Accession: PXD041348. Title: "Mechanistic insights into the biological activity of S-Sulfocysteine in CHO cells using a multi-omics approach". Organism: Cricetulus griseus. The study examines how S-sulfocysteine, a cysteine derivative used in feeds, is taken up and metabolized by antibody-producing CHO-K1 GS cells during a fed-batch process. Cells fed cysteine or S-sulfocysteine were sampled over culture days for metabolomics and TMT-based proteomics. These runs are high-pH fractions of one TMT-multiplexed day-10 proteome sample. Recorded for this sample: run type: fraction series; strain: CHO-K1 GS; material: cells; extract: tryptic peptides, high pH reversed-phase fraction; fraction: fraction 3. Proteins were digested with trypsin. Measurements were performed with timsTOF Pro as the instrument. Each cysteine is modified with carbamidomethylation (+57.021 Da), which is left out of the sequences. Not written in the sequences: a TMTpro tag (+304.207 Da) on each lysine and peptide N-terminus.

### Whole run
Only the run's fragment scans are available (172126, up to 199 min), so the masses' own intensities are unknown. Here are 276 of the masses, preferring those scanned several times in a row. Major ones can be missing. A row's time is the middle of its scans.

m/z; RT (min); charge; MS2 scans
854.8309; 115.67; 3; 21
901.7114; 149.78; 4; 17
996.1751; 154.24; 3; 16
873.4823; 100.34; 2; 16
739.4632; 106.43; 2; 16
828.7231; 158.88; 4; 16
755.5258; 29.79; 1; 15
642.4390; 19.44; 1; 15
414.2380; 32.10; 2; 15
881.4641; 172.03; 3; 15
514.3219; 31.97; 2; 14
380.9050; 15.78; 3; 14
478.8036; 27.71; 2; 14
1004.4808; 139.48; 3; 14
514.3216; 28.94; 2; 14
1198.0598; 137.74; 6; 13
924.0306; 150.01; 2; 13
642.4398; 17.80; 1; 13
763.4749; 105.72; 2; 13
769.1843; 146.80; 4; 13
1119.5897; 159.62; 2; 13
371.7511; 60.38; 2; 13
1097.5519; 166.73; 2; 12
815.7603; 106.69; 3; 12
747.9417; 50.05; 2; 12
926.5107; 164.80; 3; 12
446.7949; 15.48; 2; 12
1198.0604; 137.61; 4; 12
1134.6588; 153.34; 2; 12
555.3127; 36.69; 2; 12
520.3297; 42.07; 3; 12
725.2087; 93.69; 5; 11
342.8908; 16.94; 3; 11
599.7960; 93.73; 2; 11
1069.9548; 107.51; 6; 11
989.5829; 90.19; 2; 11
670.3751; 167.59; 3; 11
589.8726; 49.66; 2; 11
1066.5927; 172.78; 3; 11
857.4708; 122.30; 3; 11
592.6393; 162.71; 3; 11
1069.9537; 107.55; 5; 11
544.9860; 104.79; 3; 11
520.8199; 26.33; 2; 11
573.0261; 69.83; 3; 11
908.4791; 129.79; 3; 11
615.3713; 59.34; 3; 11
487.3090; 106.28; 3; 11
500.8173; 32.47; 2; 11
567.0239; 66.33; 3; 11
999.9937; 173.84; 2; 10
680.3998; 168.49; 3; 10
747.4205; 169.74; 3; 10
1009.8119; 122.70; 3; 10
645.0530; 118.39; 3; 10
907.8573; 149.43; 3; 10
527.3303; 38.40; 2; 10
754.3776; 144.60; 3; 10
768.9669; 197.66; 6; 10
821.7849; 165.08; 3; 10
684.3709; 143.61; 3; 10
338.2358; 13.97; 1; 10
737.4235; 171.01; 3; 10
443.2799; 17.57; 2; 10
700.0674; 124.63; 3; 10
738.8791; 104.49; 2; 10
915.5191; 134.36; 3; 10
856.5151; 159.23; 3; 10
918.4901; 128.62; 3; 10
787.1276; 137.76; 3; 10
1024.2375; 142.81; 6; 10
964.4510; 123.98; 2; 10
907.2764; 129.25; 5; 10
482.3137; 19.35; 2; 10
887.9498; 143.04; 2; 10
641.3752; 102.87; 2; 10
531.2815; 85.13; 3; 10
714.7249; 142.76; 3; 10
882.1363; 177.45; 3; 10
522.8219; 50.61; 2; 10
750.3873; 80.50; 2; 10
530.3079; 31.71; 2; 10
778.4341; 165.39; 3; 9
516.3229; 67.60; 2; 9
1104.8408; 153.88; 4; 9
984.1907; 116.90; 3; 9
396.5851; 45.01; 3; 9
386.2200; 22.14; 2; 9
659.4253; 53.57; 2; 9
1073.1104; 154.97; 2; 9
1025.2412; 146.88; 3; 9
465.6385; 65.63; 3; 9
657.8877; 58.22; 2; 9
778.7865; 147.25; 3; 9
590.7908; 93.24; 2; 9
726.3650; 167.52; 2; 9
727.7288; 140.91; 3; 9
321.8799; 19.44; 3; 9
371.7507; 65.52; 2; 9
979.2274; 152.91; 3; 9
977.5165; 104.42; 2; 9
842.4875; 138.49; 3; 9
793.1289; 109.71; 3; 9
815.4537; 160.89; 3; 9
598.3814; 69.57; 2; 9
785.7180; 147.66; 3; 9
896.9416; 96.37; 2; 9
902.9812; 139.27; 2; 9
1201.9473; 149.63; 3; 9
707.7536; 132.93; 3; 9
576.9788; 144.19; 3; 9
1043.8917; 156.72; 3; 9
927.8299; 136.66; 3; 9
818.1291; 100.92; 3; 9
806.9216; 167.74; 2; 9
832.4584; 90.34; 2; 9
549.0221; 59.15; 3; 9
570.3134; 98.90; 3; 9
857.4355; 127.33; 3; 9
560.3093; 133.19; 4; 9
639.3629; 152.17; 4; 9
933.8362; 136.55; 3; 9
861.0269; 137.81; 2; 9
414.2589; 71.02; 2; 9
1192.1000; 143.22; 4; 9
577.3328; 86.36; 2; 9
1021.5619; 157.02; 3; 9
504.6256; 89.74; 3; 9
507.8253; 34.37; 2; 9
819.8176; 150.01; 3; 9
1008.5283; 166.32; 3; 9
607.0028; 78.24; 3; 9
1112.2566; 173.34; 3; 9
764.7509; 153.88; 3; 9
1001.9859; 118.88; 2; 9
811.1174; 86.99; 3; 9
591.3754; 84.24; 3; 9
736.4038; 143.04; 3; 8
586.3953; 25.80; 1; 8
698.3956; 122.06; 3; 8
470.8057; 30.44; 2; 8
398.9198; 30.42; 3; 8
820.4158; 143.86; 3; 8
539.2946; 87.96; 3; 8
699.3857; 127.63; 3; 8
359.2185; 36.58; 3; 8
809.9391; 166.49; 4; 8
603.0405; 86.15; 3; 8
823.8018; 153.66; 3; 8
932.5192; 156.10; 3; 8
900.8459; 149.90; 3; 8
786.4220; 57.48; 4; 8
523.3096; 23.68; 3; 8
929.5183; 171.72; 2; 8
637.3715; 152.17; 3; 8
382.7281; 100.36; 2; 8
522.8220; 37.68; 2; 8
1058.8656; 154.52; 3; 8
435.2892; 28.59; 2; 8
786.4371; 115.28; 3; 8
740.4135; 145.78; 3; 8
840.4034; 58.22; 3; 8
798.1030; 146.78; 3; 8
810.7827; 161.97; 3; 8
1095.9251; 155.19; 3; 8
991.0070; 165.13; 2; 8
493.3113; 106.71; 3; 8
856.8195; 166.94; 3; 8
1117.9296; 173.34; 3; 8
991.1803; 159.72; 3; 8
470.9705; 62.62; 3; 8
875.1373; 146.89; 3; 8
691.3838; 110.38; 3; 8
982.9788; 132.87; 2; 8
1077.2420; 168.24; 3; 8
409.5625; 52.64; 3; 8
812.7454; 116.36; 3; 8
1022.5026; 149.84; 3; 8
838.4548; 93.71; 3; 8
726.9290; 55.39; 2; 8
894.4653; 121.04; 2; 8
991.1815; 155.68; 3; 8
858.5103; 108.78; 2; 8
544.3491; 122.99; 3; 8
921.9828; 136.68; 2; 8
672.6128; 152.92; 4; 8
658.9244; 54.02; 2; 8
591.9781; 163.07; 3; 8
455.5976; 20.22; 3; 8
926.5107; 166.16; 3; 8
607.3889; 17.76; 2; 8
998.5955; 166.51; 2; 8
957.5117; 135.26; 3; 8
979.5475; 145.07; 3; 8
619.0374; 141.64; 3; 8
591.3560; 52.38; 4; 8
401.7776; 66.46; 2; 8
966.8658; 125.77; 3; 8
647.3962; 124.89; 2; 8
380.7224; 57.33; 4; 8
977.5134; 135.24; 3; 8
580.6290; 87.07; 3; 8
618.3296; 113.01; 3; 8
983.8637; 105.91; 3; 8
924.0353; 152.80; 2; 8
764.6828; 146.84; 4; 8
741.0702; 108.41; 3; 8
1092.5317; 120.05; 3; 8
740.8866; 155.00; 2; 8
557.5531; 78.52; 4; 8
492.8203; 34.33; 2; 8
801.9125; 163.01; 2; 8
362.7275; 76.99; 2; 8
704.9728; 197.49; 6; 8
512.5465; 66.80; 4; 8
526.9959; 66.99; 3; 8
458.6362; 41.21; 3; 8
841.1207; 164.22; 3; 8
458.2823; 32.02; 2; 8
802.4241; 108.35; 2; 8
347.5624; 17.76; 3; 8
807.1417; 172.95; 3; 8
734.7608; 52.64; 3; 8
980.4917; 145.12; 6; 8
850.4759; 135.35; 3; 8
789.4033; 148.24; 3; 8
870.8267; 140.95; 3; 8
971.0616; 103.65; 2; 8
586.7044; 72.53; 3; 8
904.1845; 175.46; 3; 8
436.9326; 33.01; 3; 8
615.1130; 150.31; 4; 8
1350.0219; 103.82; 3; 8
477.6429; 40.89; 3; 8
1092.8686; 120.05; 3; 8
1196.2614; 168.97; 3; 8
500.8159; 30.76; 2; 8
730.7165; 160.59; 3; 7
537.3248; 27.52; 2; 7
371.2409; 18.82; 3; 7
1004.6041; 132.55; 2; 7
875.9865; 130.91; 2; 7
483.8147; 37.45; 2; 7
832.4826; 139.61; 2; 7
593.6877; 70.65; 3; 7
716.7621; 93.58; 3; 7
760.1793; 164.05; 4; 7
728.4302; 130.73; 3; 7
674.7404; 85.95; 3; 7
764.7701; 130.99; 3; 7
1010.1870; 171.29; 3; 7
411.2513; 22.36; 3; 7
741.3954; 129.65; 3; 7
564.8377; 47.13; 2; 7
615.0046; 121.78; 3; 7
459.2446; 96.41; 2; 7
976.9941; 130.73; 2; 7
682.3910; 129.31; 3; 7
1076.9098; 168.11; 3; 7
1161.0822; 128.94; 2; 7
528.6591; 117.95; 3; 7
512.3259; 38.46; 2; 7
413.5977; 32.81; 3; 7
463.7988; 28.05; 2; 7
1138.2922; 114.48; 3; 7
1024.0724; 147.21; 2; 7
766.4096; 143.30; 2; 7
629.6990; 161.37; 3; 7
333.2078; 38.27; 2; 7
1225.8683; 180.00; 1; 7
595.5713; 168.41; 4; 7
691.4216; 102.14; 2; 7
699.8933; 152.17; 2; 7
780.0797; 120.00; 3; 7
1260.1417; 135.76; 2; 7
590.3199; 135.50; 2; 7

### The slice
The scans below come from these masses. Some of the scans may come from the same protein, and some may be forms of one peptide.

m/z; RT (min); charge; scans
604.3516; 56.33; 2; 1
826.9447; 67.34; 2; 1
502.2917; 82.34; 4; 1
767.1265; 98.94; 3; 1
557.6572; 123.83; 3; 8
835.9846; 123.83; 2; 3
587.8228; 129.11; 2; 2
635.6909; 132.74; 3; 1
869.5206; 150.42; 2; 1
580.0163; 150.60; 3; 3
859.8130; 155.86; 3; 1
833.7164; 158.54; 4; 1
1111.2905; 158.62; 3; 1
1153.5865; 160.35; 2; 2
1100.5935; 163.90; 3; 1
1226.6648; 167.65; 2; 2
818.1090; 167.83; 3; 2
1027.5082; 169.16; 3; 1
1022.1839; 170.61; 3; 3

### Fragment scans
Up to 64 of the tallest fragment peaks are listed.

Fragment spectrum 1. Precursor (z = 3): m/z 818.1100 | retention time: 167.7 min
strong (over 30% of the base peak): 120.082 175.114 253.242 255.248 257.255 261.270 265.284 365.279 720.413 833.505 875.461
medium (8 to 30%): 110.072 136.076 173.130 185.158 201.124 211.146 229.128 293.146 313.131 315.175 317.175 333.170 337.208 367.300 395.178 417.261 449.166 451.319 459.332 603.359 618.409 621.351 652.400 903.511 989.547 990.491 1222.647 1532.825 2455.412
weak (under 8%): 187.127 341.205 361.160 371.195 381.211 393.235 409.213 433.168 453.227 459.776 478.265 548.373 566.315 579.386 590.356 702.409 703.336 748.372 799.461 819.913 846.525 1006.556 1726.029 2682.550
Match: GSATVISSQSIEIPLDDIFR
Certainty: strong
Other contenders: nothing close
Peak annotations:
* 333.170 = y5^2+
* 875.461 = y7
* 1532.825 = y13
* 621.351 = b4
* 720.413 = b5
* 833.505 = b6
* 1222.647 = b10
* 417.261 = y3-H2O
* 702.409 = b5-H2O
* 989.547 = b8-H2O
* 120.082 = imm. F

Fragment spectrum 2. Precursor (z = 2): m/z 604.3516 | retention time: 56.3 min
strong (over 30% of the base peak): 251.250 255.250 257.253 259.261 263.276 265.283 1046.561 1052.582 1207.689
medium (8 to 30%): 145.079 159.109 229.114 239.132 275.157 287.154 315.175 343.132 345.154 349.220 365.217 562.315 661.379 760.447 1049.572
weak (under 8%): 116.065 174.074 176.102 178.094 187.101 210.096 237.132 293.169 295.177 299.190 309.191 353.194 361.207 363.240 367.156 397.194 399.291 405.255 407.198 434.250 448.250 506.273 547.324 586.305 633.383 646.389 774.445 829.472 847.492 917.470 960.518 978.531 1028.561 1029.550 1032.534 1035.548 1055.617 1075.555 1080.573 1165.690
Match: EQVVSVSR
Certainty: strong
Other contenders: nothing close
Peak annotations:
* 448.250 = y4
* 547.324 = y5
* 646.389 = y6
* 774.445 = y7
* 434.250 = b1
* 562.315 = b2
* 661.379 = b3
* 760.447 = b4
* 847.492 = b5
* 829.472 = b5-H2O
* 633.383 = a3
* 1207.689 = p

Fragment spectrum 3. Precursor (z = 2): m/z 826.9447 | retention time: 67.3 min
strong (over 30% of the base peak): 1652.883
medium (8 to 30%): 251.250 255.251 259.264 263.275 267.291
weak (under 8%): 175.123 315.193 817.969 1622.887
Match: SLNVSSSVNQASR
Certainty: weak
Other contenders: nothing close
Peak annotations:
* 1652.883 = p

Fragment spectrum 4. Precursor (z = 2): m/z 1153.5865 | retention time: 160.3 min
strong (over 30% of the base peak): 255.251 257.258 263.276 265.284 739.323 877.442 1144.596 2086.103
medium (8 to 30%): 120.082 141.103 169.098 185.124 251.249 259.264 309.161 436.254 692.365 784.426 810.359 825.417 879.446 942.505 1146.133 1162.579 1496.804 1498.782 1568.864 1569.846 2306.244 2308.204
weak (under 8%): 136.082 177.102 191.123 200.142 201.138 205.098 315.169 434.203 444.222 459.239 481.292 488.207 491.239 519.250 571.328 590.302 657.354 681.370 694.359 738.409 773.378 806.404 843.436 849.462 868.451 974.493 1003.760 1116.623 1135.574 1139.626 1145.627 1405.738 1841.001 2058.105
Match: MPGTDAPGIPAALAFGSQVSD
Certainty: strong
Other contenders: nothing close
Peak annotations:
* 739.323 = y7
* 810.359 = y8
* 1162.579 = y12
* 436.254 = b1
* 806.404 = b5
* 877.442 = b6
* 974.493 = b7
* 1144.596 = b9
* 1496.804 = b13
* 2086.103 = b19
* 2058.105 = a19
* 120.082 = imm. F

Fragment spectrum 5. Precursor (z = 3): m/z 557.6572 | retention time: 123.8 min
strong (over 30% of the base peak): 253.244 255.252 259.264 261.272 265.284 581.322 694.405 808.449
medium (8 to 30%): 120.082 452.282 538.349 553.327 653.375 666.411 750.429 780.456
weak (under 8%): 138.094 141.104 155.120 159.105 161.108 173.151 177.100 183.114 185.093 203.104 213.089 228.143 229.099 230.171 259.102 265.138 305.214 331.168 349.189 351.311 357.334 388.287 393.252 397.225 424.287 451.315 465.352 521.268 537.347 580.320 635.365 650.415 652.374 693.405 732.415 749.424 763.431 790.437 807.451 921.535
Match: FELNLPDSK
Certainty: very strong
Other contenders: nothing close
Peak annotations:
* 451.315 = y1
* 538.349 = y2
* 653.375 = y3
* 750.429 = y4
* 452.282 = b1
* 581.322 = b2
* 694.405 = b3
* 808.449 = b4
* 921.535 = b5
* 635.365 = y3-H2O
* 732.415 = y4-H2O
* 790.437 = b4-H2O
* 424.287 = a1
* 553.327 = a2
* 666.411 = a3
* 780.456 = a4
* 120.082 = imm. F
* 305.214 = tag ion

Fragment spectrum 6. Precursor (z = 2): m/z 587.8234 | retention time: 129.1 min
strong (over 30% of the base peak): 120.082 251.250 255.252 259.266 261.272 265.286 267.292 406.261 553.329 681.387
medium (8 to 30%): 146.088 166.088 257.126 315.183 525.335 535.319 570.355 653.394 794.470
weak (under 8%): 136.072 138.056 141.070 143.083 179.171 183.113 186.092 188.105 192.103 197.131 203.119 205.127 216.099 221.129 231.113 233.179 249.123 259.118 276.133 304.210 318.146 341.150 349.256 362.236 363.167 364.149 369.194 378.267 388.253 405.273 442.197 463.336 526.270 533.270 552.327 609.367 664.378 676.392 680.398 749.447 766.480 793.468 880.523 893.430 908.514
Match: TFQINTF
Certainty: very strong
Other contenders: nothing close
Peak annotations:
* 166.088 = y1
* 406.261 = b1
* 553.329 = b2
* 681.387 = b3
* 794.470 = b4
* 908.514 = b5
* 249.123 = y2-H2O
* 363.167 = y3-H2O
* 364.149 = y3-NH3
* 535.319 = b2-H2O
* 378.267 = a1
* 525.335 = a2
* 653.394 = a3
* 766.480 = a4
* 880.523 = a5
* 216.099 = internal NT
* 276.133 = internal FQ
* 120.082 = imm. F

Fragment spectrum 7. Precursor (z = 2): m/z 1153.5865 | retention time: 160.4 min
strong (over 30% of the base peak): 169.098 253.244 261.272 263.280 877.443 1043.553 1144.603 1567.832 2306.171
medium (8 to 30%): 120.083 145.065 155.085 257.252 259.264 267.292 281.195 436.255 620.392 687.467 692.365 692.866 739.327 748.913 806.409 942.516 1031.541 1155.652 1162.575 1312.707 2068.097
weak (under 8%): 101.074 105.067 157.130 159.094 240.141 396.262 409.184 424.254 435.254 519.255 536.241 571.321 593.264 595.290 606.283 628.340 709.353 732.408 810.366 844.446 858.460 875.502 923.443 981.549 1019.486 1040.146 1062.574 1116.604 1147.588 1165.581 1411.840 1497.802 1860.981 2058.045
The same precursor as scan 4 and at about the same time. Shared peaks include that scan's b1, b5, b6, b9, y7, y8 and y12.
Match: MPGTDAPGIPAALAFGSQVSD
Certainty: strong
Other contenders: nothing close
Peak annotations:
* 739.327 = y7
* 810.366 = y8
* 923.443 = y9
* 1162.575 = y12
* 436.255 = b1
* 806.409 = b5
* 877.443 = b6
* 1144.603 = b9
* 1312.707 = b11
* 1567.832 = b14
* 2068.097 = b19-H2O
* 1116.604 = a9
* 2306.171 = p
* 424.254 = internal PAALA
* 571.321 = internal PAALAF
* 120.083 = imm. F

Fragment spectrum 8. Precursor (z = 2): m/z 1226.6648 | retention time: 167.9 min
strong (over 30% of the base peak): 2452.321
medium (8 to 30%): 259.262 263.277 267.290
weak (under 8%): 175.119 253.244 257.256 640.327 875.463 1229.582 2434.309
Match: GSATVISSQSIEIPLDDIFR
Certainty: weak
Other contenders: nothing close
Peak annotations:
* 175.119 = y1
* 875.463 = y7
* 2452.321 = p

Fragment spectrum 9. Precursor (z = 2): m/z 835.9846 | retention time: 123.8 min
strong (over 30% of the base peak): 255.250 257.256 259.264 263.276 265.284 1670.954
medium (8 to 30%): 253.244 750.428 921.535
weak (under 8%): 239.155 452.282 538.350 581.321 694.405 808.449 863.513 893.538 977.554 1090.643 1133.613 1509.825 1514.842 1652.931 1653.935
Same neutral mass as scan 5, at another charge and at about the same time. Shared peaks include scan 5's b1, b2, b3, b4, b5, y2 and y4.
Match: FELNLPDSK
Certainty: strong
Other contenders: nothing close
Peak annotations:
* 538.350 = y2
* 750.428 = y4
* 863.513 = y5
* 977.554 = y6
* 1090.643 = y7
* 452.282 = b1
* 581.321 = b2
* 694.405 = b3
* 808.449 = b4
* 921.535 = b5
* 1133.613 = b7
* 893.538 = a5
* 1670.954 = p

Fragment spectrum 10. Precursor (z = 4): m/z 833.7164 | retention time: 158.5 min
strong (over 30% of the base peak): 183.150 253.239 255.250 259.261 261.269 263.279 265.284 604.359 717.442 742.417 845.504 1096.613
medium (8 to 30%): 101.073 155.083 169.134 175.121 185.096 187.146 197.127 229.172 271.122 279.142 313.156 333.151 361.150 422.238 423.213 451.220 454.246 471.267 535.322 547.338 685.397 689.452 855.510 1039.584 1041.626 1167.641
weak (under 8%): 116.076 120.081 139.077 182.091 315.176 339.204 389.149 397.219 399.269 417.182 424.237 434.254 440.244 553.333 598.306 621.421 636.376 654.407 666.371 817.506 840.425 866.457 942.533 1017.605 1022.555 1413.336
Match: ELGIQPVPLQTITNENLAGPSLGTIPQAR
Certainty: very strong
Other contenders: nothing close
Peak annotations:
* 175.121 = y1
* 471.267 = y4
* 685.397 = y6
* 742.417 = y7
* 855.510 = y8
* 942.533 = y9
* 1039.584 = y10
* 1096.613 = y11
* 1167.641 = y12
* 434.254 = b1
* 547.338 = b2
* 604.359 = b3
* 717.442 = b4
* 845.504 = b5
* 1041.626 = b7
* 454.246 = y4-NH3
* 1022.555 = y10-NH3
* 689.452 = a4
* 817.506 = a5
* 339.204 = internal IQP
* 422.238 = internal QPVP
* 535.322 = internal PVPLQ
* 553.333 = internal PLQTI

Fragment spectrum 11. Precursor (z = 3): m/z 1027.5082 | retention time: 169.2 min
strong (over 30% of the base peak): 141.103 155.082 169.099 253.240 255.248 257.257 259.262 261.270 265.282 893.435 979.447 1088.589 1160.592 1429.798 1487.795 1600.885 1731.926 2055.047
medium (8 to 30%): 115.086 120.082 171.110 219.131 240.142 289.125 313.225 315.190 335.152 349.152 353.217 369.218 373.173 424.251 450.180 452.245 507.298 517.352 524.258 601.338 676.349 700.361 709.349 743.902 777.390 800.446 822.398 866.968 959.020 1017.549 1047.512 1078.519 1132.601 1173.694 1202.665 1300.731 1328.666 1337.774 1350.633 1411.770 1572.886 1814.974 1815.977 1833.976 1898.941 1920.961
Match: M(ox)PGTDAPGIPAALAFGSQVSDTLLDCR
Certainty: strong
Other contenders: nothing close
Peak annotations:
* 335.152 = y2
* 450.180 = y3
* 676.349 = y5
* 777.390 = y6
* 979.447 = y8
* 1078.519 = y9
* 1350.633 = y12
* 1920.961 = y18
* 452.245 = b1
* 822.398 = b5
* 893.435 = b6
* 1047.512 = b8
* 1160.592 = b9
* 1328.666 = b11
* 424.251 = a1
* 1132.601 = a9
* 353.217 = internal IPAA
* 120.082 = imm. F

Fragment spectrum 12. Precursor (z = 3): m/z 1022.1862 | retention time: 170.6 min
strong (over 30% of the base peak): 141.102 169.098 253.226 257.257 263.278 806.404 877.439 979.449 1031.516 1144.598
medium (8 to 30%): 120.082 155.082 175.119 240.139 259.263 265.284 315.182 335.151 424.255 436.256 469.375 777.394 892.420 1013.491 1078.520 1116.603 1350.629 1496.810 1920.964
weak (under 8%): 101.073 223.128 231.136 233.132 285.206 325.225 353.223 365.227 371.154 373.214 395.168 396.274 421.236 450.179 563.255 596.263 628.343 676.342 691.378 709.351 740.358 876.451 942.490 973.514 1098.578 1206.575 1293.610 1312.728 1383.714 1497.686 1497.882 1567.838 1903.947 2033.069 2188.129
Compared with scan 11, the neutral mass is about 15.97 Da lighter. The peaks in common include that scan's y2, y3, y5, y6, y8, y9, y12 and y18.
Match: MPGTDAPGIPAALAFGSQVSDTLLDCR
Certainty: very strong
Other contenders: nothing close
Peak annotations:
* 175.119 = y1
* 335.151 = y2
* 450.179 = y3
* 563.255 = y4
* 676.342 = y5
* 777.394 = y6
* 892.420 = y7
* 979.449 = y8
* 1078.520 = y9
* 1206.575 = y10
* 1293.610 = y11
* 1350.629 = y12
* 1497.686 = y13
* 1920.964 = y18
* 2188.129 = y21
* 436.256 = b1
* 691.378 = b4
* 806.404 = b5
* 877.439 = b6
* 1031.516 = b8
* 1144.598 = b9
* 1383.714 = b12
* 1496.810 = b13
* 1567.838 = b14
* 740.358 = y13-H2O^2+
* 1903.947 = y18-NH3
* 1013.491 = b8-H2O
* 1116.603 = a9
* 141.102 = internal AP-CO
* 155.082 = internal PG
* 169.098 = internal AP
* 371.154 = internal PGTD
* 424.255 = internal PAALA
* 120.082 = imm. F

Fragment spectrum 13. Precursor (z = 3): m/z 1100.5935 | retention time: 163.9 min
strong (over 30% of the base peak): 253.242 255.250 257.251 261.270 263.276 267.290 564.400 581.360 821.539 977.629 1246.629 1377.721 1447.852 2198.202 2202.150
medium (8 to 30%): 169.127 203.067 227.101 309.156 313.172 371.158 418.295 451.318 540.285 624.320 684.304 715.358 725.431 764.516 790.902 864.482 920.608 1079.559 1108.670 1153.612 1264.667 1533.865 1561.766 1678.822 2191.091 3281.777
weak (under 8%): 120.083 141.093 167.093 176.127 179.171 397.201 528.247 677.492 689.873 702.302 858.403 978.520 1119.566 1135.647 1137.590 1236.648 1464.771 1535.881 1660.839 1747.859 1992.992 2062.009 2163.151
Match: LYPGENTGQISDVSSPELMGVGSLLK
Certainty: very strong
Other contenders: nothing close
Peak annotations:
* 451.318 = y1
* 564.400 = y2
* 677.492 = y3
* 764.516 = y4
* 821.539 = y5
* 920.608 = y6
* 977.629 = y7
* 1108.670 = y8
* 1447.852 = y11
* 418.295 = b1
* 581.360 = b2
* 864.482 = b5
* 978.520 = b6
* 1079.559 = b7
* 1264.667 = b9
* 1377.721 = b10
* 1464.771 = b11
* 1119.566 = b8-NH3
* 1246.629 = b9-H2O
* 1561.766 = b12-H2O
* 1660.839 = b13-H2O
* 1747.859 = b14-H2O
* 2062.009 = b17-NH3
* 1236.648 = a9
* 528.247 = internal PELMG

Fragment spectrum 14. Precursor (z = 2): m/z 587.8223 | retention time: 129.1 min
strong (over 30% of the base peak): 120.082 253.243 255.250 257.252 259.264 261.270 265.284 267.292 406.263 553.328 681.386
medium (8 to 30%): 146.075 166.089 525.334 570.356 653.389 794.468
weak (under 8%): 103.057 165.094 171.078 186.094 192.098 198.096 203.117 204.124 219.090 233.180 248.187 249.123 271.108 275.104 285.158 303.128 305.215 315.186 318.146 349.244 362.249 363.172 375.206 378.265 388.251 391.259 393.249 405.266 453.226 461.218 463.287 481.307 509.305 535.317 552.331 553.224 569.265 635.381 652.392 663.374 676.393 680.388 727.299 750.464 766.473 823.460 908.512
Same precursor as scan 6 and at about the same time. Recurring here: that scan's b1, b2, b3, b4 and b5.
Match: TFQINTF
Certainty: very strong
Other contenders: nothing close
Peak annotations:
* 406.263 = b1
* 553.328 = b2
* 681.386 = b3
* 794.468 = b4
* 908.512 = b5
* 249.123 = y2-H2O
* 535.317 = b2-H2O
* 663.374 = b3-H2O
* 378.265 = a1
* 525.334 = a2
* 653.389 = a3
* 766.473 = a4
* 120.082 = imm. F
* 305.215 = tag ion

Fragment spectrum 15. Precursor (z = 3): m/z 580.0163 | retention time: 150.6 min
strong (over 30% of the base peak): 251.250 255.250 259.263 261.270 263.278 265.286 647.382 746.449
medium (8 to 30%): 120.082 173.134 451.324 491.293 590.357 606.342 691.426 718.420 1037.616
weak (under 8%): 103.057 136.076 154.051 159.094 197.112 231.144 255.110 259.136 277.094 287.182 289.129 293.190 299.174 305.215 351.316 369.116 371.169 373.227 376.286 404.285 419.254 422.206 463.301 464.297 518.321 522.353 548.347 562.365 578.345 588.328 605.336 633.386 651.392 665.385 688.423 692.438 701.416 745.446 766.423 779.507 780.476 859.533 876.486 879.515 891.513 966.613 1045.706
Match: WVGVILDEAK
Certainty: very strong
Other contenders: nothing close
Peak annotations:
* 451.324 = y1
* 522.353 = y2
* 651.392 = y3
* 766.423 = y4
* 879.515 = y5
* 491.293 = b1
* 590.357 = b2
* 647.382 = b3
* 746.449 = b4
* 859.533 = b5
* 633.386 = y3-H2O
* 463.301 = a1
* 562.365 = a2
* 159.094 = imm. W
* 305.215 = tag ion

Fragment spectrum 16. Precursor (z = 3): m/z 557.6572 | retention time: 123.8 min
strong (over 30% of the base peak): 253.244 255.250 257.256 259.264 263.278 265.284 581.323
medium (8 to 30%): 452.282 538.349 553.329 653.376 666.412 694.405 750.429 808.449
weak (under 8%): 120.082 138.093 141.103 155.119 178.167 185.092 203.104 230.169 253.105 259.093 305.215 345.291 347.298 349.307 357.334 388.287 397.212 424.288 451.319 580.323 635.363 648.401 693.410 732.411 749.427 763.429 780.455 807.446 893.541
The same precursor as scan 5 and at about the same time. Shared peaks include that scan's b1, b2, b3, b4, y1, y2, y3 and y4.
Match: FELNLPDSK
Certainty: very strong
Other contenders: nothing close
Peak annotations:
* 451.319 = y1
* 538.349 = y2
* 653.376 = y3
* 750.429 = y4
* 452.282 = b1
* 581.323 = b2
* 694.405 = b3
* 808.449 = b4
* 635.363 = y3-H2O
* 732.411 = y4-H2O
* 424.288 = a1
* 553.329 = a2
* 666.412 = a3
* 780.455 = a4
* 120.082 = imm. F
* 305.215 = tag ion

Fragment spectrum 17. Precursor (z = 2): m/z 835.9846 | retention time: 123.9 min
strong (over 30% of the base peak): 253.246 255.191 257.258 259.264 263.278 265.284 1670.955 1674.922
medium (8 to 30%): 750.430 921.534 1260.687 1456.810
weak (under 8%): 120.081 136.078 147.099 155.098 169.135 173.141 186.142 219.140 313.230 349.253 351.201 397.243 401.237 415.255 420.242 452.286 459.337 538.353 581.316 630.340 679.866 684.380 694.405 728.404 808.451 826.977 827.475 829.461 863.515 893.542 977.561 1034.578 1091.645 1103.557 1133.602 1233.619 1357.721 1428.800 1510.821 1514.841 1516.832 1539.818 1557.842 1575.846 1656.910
The same precursor as scan 9 and at about the same time. The peaks in common include that scan's b3, b4, b5, b7, y2, y4, y5 and y6.
Match: FELNLPDSK
Certainty: moderate
Other contenders: nothing close
Peak annotations:
* 538.353 = y2
* 750.430 = y4
* 863.515 = y5
* 977.561 = y6
* 452.286 = b1
* 581.316 = b2
* 694.405 = b3
* 808.451 = b4
* 921.534 = b5
* 1133.602 = b7
* 893.542 = a5
* 826.977 = p-H2O^2+
* 827.475 = p-NH3^2+
* 1670.955 = p
* 120.081 = imm. F

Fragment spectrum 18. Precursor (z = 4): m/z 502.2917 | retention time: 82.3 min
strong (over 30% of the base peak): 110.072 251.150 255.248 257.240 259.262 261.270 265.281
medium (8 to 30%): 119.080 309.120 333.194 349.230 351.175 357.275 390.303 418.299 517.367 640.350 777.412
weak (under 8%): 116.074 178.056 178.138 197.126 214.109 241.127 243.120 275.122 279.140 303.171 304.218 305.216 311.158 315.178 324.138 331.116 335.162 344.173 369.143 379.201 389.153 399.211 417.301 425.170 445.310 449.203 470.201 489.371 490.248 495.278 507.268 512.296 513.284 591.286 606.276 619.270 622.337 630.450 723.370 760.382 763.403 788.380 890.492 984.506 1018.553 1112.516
Match: LVLTQEQLHQLHSR
Certainty: very strong
Other contenders: nothing close
Peak annotations:
* 399.211 = y3
* 512.296 = y4
* 640.350 = y5
* 777.412 = y6
* 890.492 = y7
* 1018.553 = y8
* 418.299 = b1
* 517.367 = b2
* 630.450 = b3
* 622.337 = y5-H2O
* 760.382 = y6-NH3
* 390.303 = a1
* 489.371 = a2
* 507.268 = internal QLHQ
* 110.072 = imm. H
* 305.216 = tag ion

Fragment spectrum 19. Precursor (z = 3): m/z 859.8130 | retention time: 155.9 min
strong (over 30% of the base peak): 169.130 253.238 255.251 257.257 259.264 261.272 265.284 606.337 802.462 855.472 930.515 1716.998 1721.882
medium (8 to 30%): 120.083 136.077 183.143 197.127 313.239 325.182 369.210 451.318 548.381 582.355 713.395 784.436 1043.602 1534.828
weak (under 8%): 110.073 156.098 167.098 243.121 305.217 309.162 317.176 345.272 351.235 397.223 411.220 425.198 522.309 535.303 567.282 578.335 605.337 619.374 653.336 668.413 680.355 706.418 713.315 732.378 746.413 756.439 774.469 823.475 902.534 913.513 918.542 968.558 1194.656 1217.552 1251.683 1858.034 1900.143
Match: ETAPVQLPVSGPELAAMMK
Certainty: very strong
Other contenders: nothing close
Peak annotations:
* 451.318 = y1
* 582.355 = y2
* 713.395 = y3
* 784.436 = y4
* 855.472 = y5
* 968.558 = y6
* 1194.656 = y8
* 1251.683 = y9
* 1534.828 = y12
* 535.303 = b2
* 606.337 = b3
* 802.462 = b5
* 930.515 = b6
* 1043.602 = b7
* 1858.034 = y15-NH3
* 774.469 = a5
* 369.210 = internal TAPV
* 411.220 = internal PELA

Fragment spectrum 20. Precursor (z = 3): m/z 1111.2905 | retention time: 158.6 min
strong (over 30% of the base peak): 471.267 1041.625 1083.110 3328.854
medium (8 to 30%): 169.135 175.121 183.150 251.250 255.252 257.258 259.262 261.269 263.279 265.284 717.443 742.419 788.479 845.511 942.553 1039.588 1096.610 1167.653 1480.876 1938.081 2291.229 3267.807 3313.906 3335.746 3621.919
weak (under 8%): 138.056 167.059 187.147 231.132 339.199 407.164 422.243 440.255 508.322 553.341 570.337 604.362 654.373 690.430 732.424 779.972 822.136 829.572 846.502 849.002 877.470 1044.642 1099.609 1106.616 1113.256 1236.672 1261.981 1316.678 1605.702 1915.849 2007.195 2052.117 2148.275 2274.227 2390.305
The same neutral mass as scan 10, at another charge and at about the same time. Recurring here: scan 10's b5, b7, y1, y4, y7, y10, y11 and y12.
Match: ELGIQPVPLQTITNENLAGPSLGTIPQAR
Certainty: very strong
Other contenders: nothing close
Peak annotations:
* 175.121 = y1
* 471.267 = y4
* 742.419 = y7
* 1039.588 = y10
* 1096.610 = y11
* 1167.653 = y12
* 2291.229 = y22
* 604.362 = b3
* 717.443 = b4
* 845.511 = b5
* 942.553 = b6
* 1041.625 = b7
* 1480.876 = b11
* 1938.081 = b15
* 2052.117 = b16
* 2390.305 = b20
* 2274.227 = y22-NH3

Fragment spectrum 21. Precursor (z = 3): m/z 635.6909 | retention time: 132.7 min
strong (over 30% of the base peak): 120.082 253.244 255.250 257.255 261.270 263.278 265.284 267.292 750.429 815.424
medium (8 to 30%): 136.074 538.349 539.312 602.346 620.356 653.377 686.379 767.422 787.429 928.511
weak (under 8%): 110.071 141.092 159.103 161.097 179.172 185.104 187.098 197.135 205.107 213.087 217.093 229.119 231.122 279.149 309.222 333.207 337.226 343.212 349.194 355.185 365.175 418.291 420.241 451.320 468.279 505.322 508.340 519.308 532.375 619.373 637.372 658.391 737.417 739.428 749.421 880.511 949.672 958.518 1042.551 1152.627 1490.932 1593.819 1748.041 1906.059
Compared with scan 9, the neutral mass is about 234.10 Da heavier. Shared peaks include that scan's y2 and y4. Shifted by that mass: scan 9's b1 to 686.379 (b3 here), b2 to 815.424 (b4 here), b3 to 928.511 (b5 here), b4 to 1042.551 (b6 here).
Match: YAFELNLPDSK
Certainty: very strong
Other contenders: nothing close
Peak annotations:
* 451.320 = y1
* 538.349 = y2
* 653.377 = y3
* 750.429 = y4
* 468.279 = b1
* 539.312 = b2
* 686.379 = b3
* 815.424 = b4
* 928.511 = b5
* 1042.551 = b6
* 658.391 = a3
* 787.429 = a4
* 120.082 = imm. F
* 136.074 = imm. Y

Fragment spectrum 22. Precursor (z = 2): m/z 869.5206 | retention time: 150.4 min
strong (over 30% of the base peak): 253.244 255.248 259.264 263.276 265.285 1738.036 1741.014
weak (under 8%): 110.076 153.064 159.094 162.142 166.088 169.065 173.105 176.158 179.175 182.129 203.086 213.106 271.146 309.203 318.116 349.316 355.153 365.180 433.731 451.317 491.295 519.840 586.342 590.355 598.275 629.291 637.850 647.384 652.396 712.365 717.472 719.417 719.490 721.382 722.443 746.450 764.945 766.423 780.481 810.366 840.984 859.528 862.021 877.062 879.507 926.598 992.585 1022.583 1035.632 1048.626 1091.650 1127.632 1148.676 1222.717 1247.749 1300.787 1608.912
The same neutral mass as scan 15, in a different charge state and at about the same time. Shared peaks include that scan's b1, b2, b3, b4, b5, y1, y4 and y5.
Match: WVGVILDEAK
Certainty: strong
Other contenders: nothing close
Peak annotations:
* 451.317 = y1
* 766.423 = y4
* 879.507 = y5
* 992.585 = y6
* 1091.650 = y7
* 1148.676 = y8
* 1247.749 = y9
* 491.295 = b1
* 590.355 = b2
* 647.384 = b3
* 746.450 = b4
* 859.528 = b5
* 1738.036 = p
* 159.094 = imm. W

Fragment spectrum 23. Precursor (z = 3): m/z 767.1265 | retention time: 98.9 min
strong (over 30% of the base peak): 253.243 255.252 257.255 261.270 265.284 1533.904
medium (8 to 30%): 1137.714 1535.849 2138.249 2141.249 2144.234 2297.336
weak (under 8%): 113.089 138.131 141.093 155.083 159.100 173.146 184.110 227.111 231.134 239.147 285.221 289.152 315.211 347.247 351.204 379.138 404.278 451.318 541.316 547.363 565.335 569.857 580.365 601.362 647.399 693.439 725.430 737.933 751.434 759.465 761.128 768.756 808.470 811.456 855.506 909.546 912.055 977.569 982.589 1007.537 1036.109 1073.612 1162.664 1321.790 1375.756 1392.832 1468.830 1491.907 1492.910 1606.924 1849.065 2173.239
Match: TALKDPGTVDLEK
Certainty: strong
Other contenders: nothing close
Peak annotations:
* 451.318 = y1
* 580.365 = y2
* 693.439 = y3
* 808.470 = y4
* 1162.664 = y8
* 855.506 = y10^2+
* 912.055 = y11^2+
* 1137.714 = b5
* 1392.832 = b8
* 1491.907 = b9
* 1606.924 = b10
* 1849.065 = b12
* 737.933 = b9-NH3^2+
* 761.128 = p-H2O^3+
* 1492.910 = b9 M+1

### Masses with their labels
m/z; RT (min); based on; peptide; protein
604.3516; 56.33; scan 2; EQVVSVSR; LAMP2
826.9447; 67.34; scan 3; SLNVSSSVNQASR (uncertain); Herc2, if the peptide is right
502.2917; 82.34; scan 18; LVLTQEQLHQLHSR; Dynactin subunit 1 (A0A8C2LRX9)
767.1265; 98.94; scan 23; TALKDPGTVDLEK; Mif4gd
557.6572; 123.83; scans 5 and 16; FELNLPDSK; LAMP2
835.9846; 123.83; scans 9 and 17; FELNLPDSK; LAMP2
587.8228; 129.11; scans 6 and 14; TFQINTF; LAMP2
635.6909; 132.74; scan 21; YAFELNLPDSK; LAMP2
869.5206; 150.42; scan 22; WVGVILDEAK; Dynactin subunit 1 (A0A8C2LRX9)
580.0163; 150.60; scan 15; WVGVILDEAK; Dynactin subunit 1 (A0A8C2LRX9)
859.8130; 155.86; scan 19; ETAPVQLPVSGPELAAMMK; Herc2
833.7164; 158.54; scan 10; ELGIQPVPLQTITNENLAGPSLGTIPQAR; Herc2
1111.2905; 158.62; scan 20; ELGIQPVPLQTITNENLAGPSLGTIPQAR; Herc2
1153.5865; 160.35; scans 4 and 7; MPGTDAPGIPAALAFGSQVSD; Dynactin subunit 1 (A0A8C2LRX9)
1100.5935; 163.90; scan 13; LYPGENTGQISDVSSPELMGVGSLLK; Herc2
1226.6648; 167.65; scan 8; GSATVISSQSIEIPLDDIFR (uncertain); LAMP2, if the peptide is right
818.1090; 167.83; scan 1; GSATVISSQSIEIPLDDIFR; LAMP2
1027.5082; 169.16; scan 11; M(ox)PGTDAPGIPAALAFGSQVSDTLLDCR; Dynactin subunit 1 (A0A8C2LRX9)
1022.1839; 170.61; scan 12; MPGTDAPGIPAALAFGSQVSDTLLDCR; Dynactin subunit 1 (A0A8C2LRX9)

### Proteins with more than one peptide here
- Scans 1, 2, 5, 6, 9, 14, 16 and 21: 5 peptides of Lysosome-associated membrane glycoprotein 2 (LAMP2, P49130). These scans cover residues 27-37, 133-152 and 334-348 of its 410 residues. Scans 8 and 17 may belong here too.
- Scans 4, 7, 11, 12, 15, 18 and 22: 4 peptides of Dynactin subunit 1 (A0A8C2LRX9). These scans cover residues 57-66, 805-831 and 1265-1278 of its 1281 residues.
- Scans 10, 13, 19 and 20: 3 peptides of E3 ubiquitin-protein ligase HERC2 (Herc2, A0A8C2N1Z2). These scans cover residues 1066-1091, 1757-1785 and 1851-1869 of its 4836 residues. Scan 3 may belong here too.